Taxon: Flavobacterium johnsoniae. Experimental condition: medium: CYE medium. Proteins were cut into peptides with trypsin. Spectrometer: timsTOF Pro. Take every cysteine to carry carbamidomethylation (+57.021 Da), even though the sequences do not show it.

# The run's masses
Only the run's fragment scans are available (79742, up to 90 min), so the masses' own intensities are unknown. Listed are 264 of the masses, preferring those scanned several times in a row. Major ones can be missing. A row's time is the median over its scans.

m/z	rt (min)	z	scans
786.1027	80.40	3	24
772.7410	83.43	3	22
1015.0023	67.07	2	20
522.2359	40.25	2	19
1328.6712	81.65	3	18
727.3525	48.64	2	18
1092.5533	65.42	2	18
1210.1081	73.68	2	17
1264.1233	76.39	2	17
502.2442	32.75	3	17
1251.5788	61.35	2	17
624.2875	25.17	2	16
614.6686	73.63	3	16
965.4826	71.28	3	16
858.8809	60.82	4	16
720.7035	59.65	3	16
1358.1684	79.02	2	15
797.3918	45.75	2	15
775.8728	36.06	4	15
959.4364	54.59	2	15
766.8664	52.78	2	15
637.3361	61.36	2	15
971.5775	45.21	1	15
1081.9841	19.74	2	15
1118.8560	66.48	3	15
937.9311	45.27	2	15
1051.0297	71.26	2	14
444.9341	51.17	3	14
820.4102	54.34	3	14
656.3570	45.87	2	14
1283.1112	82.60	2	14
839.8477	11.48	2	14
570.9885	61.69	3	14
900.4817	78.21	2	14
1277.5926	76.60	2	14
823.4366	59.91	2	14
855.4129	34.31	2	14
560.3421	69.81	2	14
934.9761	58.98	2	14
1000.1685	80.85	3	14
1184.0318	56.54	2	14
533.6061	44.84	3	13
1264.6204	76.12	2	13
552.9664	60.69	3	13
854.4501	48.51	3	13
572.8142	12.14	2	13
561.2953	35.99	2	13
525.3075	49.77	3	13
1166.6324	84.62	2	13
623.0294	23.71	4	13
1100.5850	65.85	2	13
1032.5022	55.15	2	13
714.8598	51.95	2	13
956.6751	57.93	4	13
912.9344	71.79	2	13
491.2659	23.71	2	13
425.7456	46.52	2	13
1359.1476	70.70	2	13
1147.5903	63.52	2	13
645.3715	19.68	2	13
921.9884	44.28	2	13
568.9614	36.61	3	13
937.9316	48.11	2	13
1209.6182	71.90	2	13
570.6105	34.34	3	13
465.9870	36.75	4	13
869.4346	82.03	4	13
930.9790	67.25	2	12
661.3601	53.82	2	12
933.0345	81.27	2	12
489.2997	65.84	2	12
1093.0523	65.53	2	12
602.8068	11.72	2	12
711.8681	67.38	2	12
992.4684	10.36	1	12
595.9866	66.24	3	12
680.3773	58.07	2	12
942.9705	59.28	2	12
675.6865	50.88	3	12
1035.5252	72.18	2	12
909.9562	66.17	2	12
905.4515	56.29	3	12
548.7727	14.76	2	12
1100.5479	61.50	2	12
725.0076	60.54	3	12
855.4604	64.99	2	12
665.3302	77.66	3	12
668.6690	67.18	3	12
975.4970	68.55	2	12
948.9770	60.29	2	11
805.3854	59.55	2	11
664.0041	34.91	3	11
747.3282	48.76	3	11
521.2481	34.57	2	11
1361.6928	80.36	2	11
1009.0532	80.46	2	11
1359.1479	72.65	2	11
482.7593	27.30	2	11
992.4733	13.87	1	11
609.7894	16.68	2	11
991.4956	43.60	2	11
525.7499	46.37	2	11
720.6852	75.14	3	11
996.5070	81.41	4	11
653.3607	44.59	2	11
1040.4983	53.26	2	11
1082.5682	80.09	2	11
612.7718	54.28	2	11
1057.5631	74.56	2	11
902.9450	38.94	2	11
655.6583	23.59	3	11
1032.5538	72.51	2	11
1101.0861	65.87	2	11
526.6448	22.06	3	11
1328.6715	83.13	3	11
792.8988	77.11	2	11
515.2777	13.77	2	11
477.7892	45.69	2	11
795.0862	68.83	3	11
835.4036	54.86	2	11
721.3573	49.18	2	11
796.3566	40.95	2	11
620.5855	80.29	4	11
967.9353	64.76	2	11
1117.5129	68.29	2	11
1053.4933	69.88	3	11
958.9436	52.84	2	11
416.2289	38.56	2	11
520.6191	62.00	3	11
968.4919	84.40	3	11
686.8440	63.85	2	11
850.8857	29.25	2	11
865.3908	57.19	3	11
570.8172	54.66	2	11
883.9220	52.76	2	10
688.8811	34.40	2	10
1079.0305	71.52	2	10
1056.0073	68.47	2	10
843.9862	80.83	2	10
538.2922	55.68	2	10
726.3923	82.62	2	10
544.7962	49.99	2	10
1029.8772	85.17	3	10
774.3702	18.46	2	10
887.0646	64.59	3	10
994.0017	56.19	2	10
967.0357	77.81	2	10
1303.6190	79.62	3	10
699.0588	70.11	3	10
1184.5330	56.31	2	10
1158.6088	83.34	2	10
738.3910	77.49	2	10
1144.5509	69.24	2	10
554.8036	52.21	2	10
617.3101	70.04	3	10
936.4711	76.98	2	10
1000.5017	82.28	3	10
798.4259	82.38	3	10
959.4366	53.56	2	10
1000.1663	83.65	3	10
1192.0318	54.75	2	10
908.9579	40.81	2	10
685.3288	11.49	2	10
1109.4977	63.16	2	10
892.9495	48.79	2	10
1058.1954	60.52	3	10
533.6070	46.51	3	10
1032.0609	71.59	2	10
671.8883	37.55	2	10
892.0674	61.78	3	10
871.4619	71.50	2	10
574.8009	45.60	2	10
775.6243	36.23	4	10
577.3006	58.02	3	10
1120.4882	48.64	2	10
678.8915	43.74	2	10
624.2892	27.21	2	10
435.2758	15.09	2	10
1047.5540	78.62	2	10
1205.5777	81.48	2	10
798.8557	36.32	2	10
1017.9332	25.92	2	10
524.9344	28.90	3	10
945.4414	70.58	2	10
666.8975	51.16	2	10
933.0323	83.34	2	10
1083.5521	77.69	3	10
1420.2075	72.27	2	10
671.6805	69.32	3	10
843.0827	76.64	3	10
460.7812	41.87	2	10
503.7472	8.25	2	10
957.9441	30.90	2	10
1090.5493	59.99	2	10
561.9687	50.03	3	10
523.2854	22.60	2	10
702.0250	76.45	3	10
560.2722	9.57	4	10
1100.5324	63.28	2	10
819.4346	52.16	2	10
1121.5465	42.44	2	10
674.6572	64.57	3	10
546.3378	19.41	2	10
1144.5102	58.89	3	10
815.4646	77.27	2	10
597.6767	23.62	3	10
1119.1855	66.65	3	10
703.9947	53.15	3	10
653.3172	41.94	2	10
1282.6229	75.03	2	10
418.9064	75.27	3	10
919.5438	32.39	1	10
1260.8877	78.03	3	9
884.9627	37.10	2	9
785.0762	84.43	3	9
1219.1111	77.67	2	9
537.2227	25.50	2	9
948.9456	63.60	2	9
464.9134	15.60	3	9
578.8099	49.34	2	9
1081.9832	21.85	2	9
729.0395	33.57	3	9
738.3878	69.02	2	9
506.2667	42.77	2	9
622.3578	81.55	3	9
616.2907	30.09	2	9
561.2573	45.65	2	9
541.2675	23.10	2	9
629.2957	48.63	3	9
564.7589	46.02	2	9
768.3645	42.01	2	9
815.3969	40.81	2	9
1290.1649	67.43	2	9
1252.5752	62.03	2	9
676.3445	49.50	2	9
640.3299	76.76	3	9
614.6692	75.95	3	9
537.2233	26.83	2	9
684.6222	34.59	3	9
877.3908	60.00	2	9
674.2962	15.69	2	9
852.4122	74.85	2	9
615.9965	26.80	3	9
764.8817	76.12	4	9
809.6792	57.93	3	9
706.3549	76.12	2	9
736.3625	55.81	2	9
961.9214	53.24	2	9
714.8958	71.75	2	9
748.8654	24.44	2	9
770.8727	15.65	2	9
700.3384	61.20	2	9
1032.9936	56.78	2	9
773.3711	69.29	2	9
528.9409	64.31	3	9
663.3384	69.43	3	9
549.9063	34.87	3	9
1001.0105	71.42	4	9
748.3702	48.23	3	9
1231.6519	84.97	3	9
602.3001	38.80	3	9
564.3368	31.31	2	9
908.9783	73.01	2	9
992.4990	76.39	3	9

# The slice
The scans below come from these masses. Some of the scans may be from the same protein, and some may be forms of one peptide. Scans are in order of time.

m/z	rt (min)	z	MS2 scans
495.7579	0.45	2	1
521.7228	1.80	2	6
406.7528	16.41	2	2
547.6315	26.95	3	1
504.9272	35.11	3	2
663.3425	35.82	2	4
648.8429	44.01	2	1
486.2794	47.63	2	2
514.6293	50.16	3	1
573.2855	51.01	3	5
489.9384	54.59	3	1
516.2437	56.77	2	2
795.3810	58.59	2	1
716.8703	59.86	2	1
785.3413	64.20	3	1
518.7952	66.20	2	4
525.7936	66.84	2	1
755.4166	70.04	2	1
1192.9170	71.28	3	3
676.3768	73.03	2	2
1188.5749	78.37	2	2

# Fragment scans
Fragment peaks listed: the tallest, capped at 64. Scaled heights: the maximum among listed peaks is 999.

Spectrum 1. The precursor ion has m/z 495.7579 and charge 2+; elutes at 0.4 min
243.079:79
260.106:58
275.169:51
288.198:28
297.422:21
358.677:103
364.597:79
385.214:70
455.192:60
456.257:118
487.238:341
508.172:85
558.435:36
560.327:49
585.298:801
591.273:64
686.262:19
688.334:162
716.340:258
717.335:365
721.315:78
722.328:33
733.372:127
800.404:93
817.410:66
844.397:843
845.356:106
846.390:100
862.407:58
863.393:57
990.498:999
Ion assignments: internal-MQ at 260.106, y2 at 275.169, b6(2+) at 358.677, b3 at 385.214, b4 at 456.257, precursor-NH3(2+) at 487.238, b5 at 585.298, b6 at 716.340, y6 at 721.315, b7 at 844.397, precursor at 990.498
Plausible peptides:
#1 IRDAEMQK | secure

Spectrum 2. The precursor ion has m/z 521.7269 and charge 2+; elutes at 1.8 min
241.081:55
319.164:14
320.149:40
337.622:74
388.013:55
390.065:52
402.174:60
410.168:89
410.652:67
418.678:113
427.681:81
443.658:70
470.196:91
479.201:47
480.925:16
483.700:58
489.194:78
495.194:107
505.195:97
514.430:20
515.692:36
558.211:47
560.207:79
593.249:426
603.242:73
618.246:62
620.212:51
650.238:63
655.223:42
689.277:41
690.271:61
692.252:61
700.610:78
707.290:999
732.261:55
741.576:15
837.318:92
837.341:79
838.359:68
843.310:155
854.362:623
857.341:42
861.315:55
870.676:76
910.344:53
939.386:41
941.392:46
Ion assignments: y7-H2O(2+) at 418.678, y7(2+) at 427.681, y4 at 479.201, y5 at 593.249, y6-H2O at 689.277, y6-NH3 at 690.271, y6 at 707.290, y7-NH3 at 837.341, y7 at 854.362
Plausible peptides:
#1 STFNNCGSR | probable

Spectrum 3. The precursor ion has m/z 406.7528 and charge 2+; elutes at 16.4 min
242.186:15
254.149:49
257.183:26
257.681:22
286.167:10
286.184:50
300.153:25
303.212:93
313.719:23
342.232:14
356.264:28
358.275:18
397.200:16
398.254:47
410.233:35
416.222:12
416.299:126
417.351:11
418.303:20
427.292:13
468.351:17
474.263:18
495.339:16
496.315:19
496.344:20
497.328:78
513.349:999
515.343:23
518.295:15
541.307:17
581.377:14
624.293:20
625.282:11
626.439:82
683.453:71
Ion assignments: internal-LK at 242.186, y4(2+) at 257.183, y2-NH3 at 286.184, b3 at 300.153, y2 at 303.212, y5(2+) at 313.719, y6(2+) at 342.232, y3 at 416.299, y4-H2O at 495.339, y4-NH3 at 496.315, y4 at 513.349, y5 at 626.439, y6 at 683.453
Plausible peptides:
#1 EGIPLKR | probable

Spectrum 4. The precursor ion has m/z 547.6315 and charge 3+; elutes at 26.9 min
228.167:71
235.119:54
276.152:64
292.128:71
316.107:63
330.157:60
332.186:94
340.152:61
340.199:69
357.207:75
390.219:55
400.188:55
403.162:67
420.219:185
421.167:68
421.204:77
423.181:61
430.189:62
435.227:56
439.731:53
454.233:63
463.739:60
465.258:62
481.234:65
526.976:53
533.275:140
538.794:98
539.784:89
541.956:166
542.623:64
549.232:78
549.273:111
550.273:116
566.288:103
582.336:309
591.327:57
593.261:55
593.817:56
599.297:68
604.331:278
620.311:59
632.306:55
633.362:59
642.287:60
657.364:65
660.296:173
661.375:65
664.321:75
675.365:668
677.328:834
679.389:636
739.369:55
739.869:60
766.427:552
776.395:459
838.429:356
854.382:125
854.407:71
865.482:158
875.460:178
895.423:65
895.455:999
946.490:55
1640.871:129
Ion assignments: internal-PH at 235.119, internal-AGY at 292.128, b6-H2O(2+) at 330.157, y6(2+) at 340.199, b4 at 420.219, precursor-NH3(3+) at 541.956, b5 at 549.273, y5 at 582.336, b6-NH3 at 660.296, b6 at 677.328, y6 at 679.389, b14-NH3(2+) at 739.369, b14-NH3(2+)+i at 739.869, y7 at 766.427, b7 at 776.395, y8 at 865.482, b8 at 875.460, precursor at 1640.871
Plausible peptides:
#1 KAGYEQVVSPHIGQK | secure
Likely also present: SLGYATQEVK/2 at m/z 548.29, with y5 at 604.331, y6 at 675.365, y7 at 838.429, y8 at 895.455

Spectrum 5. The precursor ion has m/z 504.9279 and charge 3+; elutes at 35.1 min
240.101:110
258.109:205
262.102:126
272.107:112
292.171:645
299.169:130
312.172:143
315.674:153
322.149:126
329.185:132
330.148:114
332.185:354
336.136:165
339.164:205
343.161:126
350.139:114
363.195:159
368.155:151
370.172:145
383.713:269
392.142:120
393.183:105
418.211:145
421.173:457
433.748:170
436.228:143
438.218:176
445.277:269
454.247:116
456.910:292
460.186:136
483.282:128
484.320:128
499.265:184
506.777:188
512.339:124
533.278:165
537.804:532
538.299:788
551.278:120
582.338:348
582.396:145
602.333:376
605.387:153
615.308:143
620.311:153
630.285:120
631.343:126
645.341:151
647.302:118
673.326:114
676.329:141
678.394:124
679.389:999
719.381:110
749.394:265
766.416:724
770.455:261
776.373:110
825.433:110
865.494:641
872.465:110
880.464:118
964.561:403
Compared with scan 4, this peptide measures about 128.11 Da lighter. The peaks in common include that scan's y5, y6, y7 and y8. Shifted by that mass: scan 4's b5 to 421.173 (b4 here).
Ion assignments: internal-EQ at 258.109, internal-IGQ at 299.169, internal-SPH at 322.149, y7(2+) at 383.713, b4 at 421.173, internal-HIGQ at 436.228, y4 at 445.277, precursor-NH3(3+) at 499.265, y10-H2O(2+) at 537.804, y10-NH3(2+) at 538.299, y5 at 582.338, y11-H2O(2+) at 602.333, b6-H2O at 630.285, y6 at 679.389, y7-NH3 at 749.394, y7 at 766.416, y8 at 865.494, y9 at 964.561
Plausible peptides:
#1 AGYEQVVSPHIGQK | probable

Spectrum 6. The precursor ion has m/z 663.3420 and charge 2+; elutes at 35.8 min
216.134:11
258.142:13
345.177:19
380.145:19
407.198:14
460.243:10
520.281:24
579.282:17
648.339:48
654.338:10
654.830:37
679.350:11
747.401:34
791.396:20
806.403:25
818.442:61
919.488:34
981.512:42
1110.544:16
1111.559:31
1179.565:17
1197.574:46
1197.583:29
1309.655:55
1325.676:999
Ion assignments: b2 at 216.134, y2-H2O at 258.142, b3 at 345.177, internal-SEY at 380.145, y3 at 407.198, b8(2+) at 460.243, y4 at 520.281, b5 at 579.282, y5 at 648.339, precursor-H2O(2+) at 654.338, precursor-NH3(2+) at 654.830, y6 at 747.401, b7 at 806.403, y7 at 818.442, b8 at 919.488, y8 at 981.512, y9 at 1110.544, b10 at 1179.565, y10 at 1197.583, precursor at 1325.676
Plausible peptides:
#1 KSEYAVQLMEK | secure

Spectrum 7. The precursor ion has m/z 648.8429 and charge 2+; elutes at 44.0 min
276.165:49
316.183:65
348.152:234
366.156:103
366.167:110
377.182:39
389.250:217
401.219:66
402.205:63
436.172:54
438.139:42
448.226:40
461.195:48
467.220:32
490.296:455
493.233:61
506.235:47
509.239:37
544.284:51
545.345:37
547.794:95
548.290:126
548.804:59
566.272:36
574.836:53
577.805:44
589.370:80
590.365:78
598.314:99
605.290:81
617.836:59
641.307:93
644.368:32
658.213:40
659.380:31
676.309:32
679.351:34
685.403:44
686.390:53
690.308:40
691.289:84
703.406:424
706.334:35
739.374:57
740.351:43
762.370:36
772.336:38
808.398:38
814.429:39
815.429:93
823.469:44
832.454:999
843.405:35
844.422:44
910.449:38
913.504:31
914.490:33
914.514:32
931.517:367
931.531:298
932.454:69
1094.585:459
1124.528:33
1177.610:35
Ion assignments: y2 at 276.165, internal-TLT at 316.183, b3-H2O at 348.152, b3 at 366.167, y3 at 389.250, y4 at 490.296, y9(2+) at 547.794, y5 at 589.370, y10(2+) at 598.314, y6-H2O at 685.403, y6-NH3 at 686.390, b6-H2O at 690.308, b6-NH3 at 691.289, y6 at 703.406, y7-H2O at 814.429, y7-NH3 at 815.429, y7 at 832.454, y8-H2O at 913.504, y8-NH3 at 914.490, y8-H2O+i at 914.514, y8 at 931.517, y9 at 1094.585, y10-H2O at 1177.610
Plausible peptides:
#1 TTYVENVTLTR | secure

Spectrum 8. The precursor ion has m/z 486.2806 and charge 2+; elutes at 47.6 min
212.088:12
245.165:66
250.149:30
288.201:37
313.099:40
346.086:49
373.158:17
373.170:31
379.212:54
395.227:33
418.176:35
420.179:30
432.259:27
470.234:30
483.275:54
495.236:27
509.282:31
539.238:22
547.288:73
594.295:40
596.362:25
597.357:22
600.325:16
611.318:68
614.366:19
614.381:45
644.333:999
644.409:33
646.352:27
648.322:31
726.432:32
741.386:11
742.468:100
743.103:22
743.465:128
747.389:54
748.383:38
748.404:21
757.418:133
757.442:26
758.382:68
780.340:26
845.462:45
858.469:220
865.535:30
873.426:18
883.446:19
Ion assignments: y2 at 288.201, internal-DGSI at 373.170, y7(2+) at 379.212, y4 at 432.259, y5 at 547.288, y6 at 644.333, y7 at 757.418, y8 at 858.469
Plausible peptides:
#1 ITLPDGSIR | secure

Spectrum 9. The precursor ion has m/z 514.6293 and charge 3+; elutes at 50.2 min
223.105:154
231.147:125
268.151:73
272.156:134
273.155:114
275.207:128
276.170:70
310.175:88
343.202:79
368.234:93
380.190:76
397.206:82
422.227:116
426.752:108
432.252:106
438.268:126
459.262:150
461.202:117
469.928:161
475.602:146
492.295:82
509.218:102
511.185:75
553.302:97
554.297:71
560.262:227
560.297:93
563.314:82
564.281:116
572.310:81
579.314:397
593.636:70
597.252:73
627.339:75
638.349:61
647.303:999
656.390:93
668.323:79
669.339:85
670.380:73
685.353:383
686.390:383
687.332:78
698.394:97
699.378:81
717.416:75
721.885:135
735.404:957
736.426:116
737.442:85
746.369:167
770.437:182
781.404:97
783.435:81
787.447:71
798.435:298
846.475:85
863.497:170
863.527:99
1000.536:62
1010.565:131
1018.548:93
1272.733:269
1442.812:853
Ion assignments: b3 at 272.156, y2 at 275.207, y7(2+) at 432.252, y3 at 438.268, internal-PEAY at 461.202, y9(2+) at 579.314, y10-NH3(2+) at 627.339, y5 at 638.349, y11(2+) at 686.390, b12(2+) at 698.394, y6 at 735.404, y7-NH3 at 846.475, y7 at 863.497, y8 at 1010.565, y12 at 1442.812
Plausible peptides:
#1 VATLFFKPEAYKK | secure

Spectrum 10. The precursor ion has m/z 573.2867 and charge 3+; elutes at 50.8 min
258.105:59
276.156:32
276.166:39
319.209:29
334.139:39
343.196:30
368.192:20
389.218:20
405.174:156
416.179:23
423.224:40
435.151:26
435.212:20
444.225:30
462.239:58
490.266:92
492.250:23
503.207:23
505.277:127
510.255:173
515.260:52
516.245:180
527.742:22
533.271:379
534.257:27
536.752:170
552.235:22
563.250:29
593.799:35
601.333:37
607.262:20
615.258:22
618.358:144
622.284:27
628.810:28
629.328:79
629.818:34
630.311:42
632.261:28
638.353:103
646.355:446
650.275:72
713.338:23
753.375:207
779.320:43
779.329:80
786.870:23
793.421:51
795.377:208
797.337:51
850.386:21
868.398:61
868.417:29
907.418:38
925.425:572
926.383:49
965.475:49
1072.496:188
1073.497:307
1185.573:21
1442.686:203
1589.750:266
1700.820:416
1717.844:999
Ion assignments: y2 at 276.156, b2 at 276.166, internal-FGE at 334.139, y6-H2O(2+) at 368.192, internal-AIFG at 389.218, internal-FGEA at 405.174, internal-GDDK at 416.179, y3 at 423.224, internal-FGDD at 435.151, b4-H2O at 444.225, b4 at 462.239, y4-H2O at 492.250, a5 at 505.277, y4 at 510.255, b5-H2O at 515.260, b5-NH3 at 516.245, y9-H2O(2+) at 527.742, b5 at 533.271, y9(2+) at 536.752, a6 at 618.358, y11(2+) at 628.810, b6-NH3 at 629.328, y5 at 638.353, b6 at 646.355, b13-NH3(2+) at 713.338, y6 at 753.375, y14-NH3(2+) at 786.870, b7 at 793.421, y14(2+) at 795.377, y7-H2O at 850.386, y7 at 868.398, y8-H2O at 907.418, y8 at 925.425, b9 at 965.475, y9 at 1072.496, y10 at 1185.573, b13 at 1442.686, y14 at 1589.750, precursor at 1717.844
Plausible peptides:
#1 KFGEAIFGDDKSFEK | secure

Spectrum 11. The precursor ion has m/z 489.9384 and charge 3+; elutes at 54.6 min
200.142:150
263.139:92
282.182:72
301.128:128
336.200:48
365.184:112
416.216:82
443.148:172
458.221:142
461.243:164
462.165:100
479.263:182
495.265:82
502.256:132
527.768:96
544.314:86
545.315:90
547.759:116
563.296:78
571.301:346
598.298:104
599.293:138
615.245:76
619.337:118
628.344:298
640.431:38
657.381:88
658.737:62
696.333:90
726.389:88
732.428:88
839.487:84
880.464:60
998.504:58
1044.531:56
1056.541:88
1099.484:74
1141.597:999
Ion assignments: y4 at 416.216, y8(2+) at 479.263, y5 at 544.314, y10(2+) at 571.301, internal-PSYHL at 598.298, y11-NH3(2+) at 619.337, y6 at 657.381, internal-PSYHLK at 726.389, y9 at 1044.531, y10 at 1141.597
Plausible peptides:
#1 VNIPSYHLKPGDK | secure

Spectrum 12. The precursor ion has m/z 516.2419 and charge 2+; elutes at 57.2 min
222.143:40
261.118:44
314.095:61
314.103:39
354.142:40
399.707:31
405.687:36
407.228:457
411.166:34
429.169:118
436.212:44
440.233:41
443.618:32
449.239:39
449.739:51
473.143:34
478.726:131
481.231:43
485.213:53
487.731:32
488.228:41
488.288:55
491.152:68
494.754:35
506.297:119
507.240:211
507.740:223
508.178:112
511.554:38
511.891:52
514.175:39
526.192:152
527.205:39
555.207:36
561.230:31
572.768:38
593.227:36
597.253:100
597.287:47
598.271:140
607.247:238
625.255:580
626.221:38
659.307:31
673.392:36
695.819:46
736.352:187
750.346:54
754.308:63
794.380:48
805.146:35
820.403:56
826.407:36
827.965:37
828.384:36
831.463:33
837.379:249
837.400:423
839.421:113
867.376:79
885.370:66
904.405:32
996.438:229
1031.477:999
Ion assignments: no ion series assigned
Plausible peptides: unknown

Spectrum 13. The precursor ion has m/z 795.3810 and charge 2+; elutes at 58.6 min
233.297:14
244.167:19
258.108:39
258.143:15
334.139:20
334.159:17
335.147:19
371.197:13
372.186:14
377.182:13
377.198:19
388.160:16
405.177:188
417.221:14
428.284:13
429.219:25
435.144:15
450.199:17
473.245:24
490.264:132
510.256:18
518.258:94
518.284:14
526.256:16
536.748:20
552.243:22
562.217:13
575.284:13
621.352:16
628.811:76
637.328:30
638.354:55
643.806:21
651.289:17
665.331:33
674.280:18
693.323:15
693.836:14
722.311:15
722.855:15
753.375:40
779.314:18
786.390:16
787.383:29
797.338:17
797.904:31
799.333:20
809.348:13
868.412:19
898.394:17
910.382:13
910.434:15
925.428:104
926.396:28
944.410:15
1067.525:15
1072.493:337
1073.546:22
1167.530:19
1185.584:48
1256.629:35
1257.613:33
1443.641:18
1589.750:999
Compared with scan 10, this peptide measures about 128.09 Da lighter. Recurring here: that scan's y5, y6, y7, y8, y9, y9(2+), y10 and y11(2+). Moved by the same mass: that scan's b4 to 334.139 (b3 here), b5 to 405.177 (b4 here), b6 to 518.258 (b5 here), b7 to 665.331 (b6 here).
Ion assignments: internal-GEA at 258.108, y2-H2O at 258.143, b3 at 334.139, a4 at 377.182, b4 at 405.177, a5 at 490.264, y4 at 510.256, b5 at 518.258, y9(2+) at 536.748, y11(2+) at 628.811, y5 at 638.354, b6 at 665.331, y12(2+) at 693.323, b13(2+) at 722.311, y6 at 753.375, y7 at 868.412, y8 at 925.428, y9 at 1072.493, b11 at 1167.530, y10 at 1185.584, y11 at 1256.629, b13 at 1443.641, precursor at 1589.750
Plausible peptides:
#1 FGEAIFGDDKSFEK | secure

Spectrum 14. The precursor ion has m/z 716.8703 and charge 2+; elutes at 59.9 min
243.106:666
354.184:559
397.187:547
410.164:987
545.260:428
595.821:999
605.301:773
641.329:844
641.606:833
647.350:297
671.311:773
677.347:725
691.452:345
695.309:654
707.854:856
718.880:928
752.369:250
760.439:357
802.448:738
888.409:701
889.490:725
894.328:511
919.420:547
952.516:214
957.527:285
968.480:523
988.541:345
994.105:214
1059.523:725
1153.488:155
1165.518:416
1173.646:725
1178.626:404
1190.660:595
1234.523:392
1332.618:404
Ion assignments: b2 at 243.106, y10(2+) at 595.821, y5 at 647.350, y6 at 760.439, y7 at 889.490, y8 at 988.541, y10 at 1190.660
Plausible peptides:
#1 NQTTVELNWTVK | probable

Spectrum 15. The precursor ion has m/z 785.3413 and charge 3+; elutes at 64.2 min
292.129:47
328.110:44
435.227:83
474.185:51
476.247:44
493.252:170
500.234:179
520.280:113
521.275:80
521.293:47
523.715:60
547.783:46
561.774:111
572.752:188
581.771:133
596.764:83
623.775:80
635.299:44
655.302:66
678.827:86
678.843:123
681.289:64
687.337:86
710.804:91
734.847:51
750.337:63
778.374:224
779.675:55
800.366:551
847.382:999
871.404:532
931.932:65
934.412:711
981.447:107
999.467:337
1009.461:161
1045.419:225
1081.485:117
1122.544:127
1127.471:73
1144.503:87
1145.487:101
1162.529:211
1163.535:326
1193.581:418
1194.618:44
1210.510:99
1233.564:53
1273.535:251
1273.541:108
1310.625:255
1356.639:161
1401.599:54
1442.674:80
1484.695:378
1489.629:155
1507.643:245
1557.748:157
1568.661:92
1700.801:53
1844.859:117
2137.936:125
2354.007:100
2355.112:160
Ion assignments: b3-H2O at 328.110, y4 at 520.280, b10(2+) at 572.752, y10-H2O(2+) at 596.764, y5 at 635.299, y11(2+) at 655.302, b12(2+) at 710.804, y6 at 750.337, precursor-NH3(3+) at 779.675, y7 at 847.382, y8 at 934.412, b9 at 1045.419, y9 at 1081.485, b10-NH3 at 1127.471, b10 at 1144.503, y10 at 1210.510, b11 at 1273.535, b13-H2O at 1489.629, b13 at 1507.643, y18 at 2137.936, precursor at 2354.007
Plausible peptides:
#1 TDENADHYVVEFSPDDPEFK | probable
Likely also present: KPYETFGGEIAYQAGSYGFNR/3 at m/z 785.70, with y4 at 493.252, y7 at 800.366, y8 at 871.404, y9 at 999.467, b9 at 1009.461, b10 at 1122.544, y10 at 1162.529, b11 at 1193.581, y11 at 1233.564

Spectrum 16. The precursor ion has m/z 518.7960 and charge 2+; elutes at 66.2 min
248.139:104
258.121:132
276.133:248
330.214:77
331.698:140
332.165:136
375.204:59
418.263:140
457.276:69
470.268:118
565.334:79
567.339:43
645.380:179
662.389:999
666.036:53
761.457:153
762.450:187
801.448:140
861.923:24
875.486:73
Ion assignments: a2 at 248.139, b2-H2O at 258.121, b2 at 276.133, y6(2+) at 331.698, b3 at 375.204, y4 at 418.263, y5 at 565.334, y6 at 662.389, y7 at 761.457
Plausible peptides:
#1 QFVPFISAK | secure

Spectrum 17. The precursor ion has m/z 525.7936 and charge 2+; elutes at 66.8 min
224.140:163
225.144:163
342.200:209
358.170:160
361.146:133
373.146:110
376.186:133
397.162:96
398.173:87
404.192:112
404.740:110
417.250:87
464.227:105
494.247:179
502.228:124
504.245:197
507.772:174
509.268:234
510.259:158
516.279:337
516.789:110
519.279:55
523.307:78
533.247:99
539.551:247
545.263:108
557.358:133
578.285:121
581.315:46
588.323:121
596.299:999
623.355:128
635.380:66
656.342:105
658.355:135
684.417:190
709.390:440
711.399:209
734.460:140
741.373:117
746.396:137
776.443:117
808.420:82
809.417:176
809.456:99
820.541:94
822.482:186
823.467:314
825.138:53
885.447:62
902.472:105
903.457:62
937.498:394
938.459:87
Ion assignments: b3 at 342.200, y5 at 509.268, precursor-H2O(2+) at 516.789, y6-H2O at 578.285, b6-H2O at 581.315, y6 at 596.299, y7 at 709.390, b7 at 746.396, y8 at 822.482, y9 at 937.498
Plausible peptides:
#1 LDLISGFSAK | secure

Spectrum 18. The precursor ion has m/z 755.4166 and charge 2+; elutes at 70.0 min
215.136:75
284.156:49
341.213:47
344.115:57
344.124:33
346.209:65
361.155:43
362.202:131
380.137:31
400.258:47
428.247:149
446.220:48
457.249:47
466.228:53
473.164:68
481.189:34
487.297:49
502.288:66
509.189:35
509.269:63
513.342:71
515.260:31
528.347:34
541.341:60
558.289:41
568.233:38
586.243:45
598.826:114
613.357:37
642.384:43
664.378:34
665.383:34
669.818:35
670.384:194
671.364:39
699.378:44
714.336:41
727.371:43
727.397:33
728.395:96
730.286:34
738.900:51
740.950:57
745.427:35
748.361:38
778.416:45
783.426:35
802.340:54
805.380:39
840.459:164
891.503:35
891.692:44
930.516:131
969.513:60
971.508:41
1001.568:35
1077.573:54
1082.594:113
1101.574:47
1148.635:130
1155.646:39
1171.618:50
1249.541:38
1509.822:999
Ion assignments: y3 at 362.202, a4 at 400.258, b4 at 428.247, b8-NH3(2+) at 457.249, y4 at 509.269, a5 at 513.342, b5 at 541.341, a6 at 642.384, b6 at 670.384, y6 at 727.371, y7 at 840.459, b8 at 930.516, y8 at 969.513, b9 at 1001.568, y9 at 1082.594, b10 at 1148.635, precursor at 1509.822
Plausible peptides:
#1 LGKELELFAFSQK | secure

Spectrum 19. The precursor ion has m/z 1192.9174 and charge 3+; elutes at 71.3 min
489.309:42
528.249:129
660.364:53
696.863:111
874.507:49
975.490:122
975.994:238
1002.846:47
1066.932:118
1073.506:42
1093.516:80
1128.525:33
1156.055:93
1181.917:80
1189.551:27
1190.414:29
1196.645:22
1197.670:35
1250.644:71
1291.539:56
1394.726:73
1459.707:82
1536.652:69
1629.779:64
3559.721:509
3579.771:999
Ion assignments: y4 at 489.309, b10(2+) at 528.249, y6 at 660.364, y14(2+) at 696.863, y8 at 874.507, y19(2+) at 975.490, y19(2+)+i at 975.994, b22(2+) at 1128.525, y12 at 1250.644
Plausible peptides:
#1 ATTNNNRPDAAATTLDPQFANAAGGDFTLGNQTLK | uncertain

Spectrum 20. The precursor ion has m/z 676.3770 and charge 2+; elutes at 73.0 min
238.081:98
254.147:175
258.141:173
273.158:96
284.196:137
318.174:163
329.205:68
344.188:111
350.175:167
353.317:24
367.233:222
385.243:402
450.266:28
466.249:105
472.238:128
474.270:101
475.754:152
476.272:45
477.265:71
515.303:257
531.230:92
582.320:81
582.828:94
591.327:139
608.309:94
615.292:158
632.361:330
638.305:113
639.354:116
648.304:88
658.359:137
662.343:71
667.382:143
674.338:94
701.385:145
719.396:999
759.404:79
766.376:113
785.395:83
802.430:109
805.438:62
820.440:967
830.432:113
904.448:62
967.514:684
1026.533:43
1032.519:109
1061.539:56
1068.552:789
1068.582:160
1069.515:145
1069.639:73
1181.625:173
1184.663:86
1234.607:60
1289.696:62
Ion assignments: b3 at 284.196, b4-H2O at 367.233, b4 at 385.243, y9-NH3(2+) at 475.754, y4 at 476.272, y11-H2O(2+) at 582.320, y11(2+) at 591.327, y6 at 632.361, y12-NH3(2+) at 639.354, precursor-H2O(2+) at 667.382, y7-H2O at 701.385, y7 at 719.396, b8-H2O at 759.404, y8-H2O at 802.430, y8 at 820.440, y9 at 967.514, y10 at 1068.552, y11 at 1181.625
Plausible peptides:
#1 GILTFTSGVDLTK | secure

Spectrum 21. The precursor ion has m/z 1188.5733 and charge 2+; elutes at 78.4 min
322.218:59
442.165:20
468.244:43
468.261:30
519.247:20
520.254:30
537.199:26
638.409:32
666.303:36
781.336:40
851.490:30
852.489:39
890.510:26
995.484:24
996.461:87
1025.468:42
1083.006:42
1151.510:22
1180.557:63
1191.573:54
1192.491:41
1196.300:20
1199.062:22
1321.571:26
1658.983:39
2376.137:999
Ion assignments: y4 at 519.247, y5 at 666.303, y6 at 781.336, b9 at 851.490, b10-H2O at 890.510, y17(2+) at 996.461, y10 at 1321.571, precursor at 2376.137
Plausible peptides:
#1 LTLGPAIANGFYYDVDFEDQK | probable

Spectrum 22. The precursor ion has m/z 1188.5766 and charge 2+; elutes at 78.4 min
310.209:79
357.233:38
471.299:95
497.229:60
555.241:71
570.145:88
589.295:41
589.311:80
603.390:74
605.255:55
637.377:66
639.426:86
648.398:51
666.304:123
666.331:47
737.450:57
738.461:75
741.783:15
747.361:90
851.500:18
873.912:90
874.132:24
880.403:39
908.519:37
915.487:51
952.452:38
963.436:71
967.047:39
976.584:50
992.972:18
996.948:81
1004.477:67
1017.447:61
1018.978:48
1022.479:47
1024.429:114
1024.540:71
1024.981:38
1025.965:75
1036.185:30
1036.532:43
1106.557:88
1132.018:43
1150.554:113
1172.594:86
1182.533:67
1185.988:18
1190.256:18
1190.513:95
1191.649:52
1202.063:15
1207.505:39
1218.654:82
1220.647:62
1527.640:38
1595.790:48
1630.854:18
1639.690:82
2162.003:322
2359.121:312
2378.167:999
Ion assignments: b3-H2O at 310.209, b7-H2O at 648.398, y5 at 666.304, b8 at 737.450, b9 at 851.500, y7 at 880.403, b10 at 908.519, y18(2+) at 1024.981, y20(2+) at 1132.018, b12 at 1218.654, b15 at 1595.790, y13 at 1639.690, y19 at 2162.003
Plausible peptides:
#1 LTLGPAIANGFYYDVDFEDQK | secure

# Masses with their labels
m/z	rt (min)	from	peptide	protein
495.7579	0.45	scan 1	IRDAEMQK	thrS
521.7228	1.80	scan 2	STFNNCGSR	Fibronectin, type III domain protein (A5FNJ9)
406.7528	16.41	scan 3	EGIPLKR	3-oxoacyl-[acyl-carrier-protein] reductase (A0A1M5SSH6)
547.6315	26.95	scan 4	KAGYEQVVSPHIGQK	thrS
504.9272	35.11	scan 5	AGYEQVVSPHIGQK	thrS
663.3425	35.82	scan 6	KSEYAVQLMEK	rpsD
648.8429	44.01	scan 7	TTYVENVTLTR	Fibronectin, type III domain protein (A5FNJ9)
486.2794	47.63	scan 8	ITLPDGSIR	thrS
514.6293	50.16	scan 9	VATLFFKPEAYKK	Hypoxanthine phosphoribosyltransferase (A5FMV8)
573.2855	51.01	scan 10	KFGEAIFGDDKSFEK	rpsD
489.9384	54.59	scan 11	VNIPSYHLKPGDK	rpsD
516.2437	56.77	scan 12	unknown	-
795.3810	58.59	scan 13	FGEAIFGDDKSFEK	rpsD
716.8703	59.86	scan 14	NQTTVELNWTVK	Fibronectin, type III domain protein (A5FNJ9)
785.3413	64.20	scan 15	TDENADHYVVEFSPDDPEFK	Fibronectin, type III domain protein (A5FNJ9)
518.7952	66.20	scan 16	QFVPFISAK	Hypoxanthine phosphoribosyltransferase (A5FMV8)
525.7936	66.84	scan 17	LDLISGFSAK	Beta-lactamase (A5FKQ3)
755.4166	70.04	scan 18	LGKELELFAFSQK	thrS
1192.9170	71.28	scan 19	ATTNNNRPDAAATTLDPQFANAAGGDFTLGNQTLK (uncertain)	Fibronectin, type III domain protein (A5FNJ9), if the peptide is right
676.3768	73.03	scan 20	GILTFTSGVDLTK	Fibronectin, type III domain protein (A5FNJ9)
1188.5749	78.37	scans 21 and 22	LTLGPAIANGFYYDVDFEDQK	thrS

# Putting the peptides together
- Scans 1, 4, 5, 8, 18, 21 and 22: 6 peptides of Threonine--tRNA ligase (thrS, A5FP01). These scans cover residues 4-12, 92-112, 244-256, 285-299 and 587-594 of its 648 residues.
- Scans 2, 7, 14, 15 and 20: 5 peptides of Fibronectin, type III domain protein (Fjoh_0183, A5FNJ9). These scans cover residues 52-83, 208-220 and 373-392 of its 522 residues. Scan 19 may belong here too.
- Scans 6, 10, 11 and 13: 4 peptides of Small ribosomal subunit protein uS4 (rpsD, A5FN16). These scans cover residues 14-28, 45-55 and 127-139 of its 201 residues.
- Scans 9 and 16: 2 peptides of Hypoxanthine phosphoribosyltransferase (Fjoh_0421, A5FMV8). These scans cover residues 8-16 and 126-138 of its 176 residues.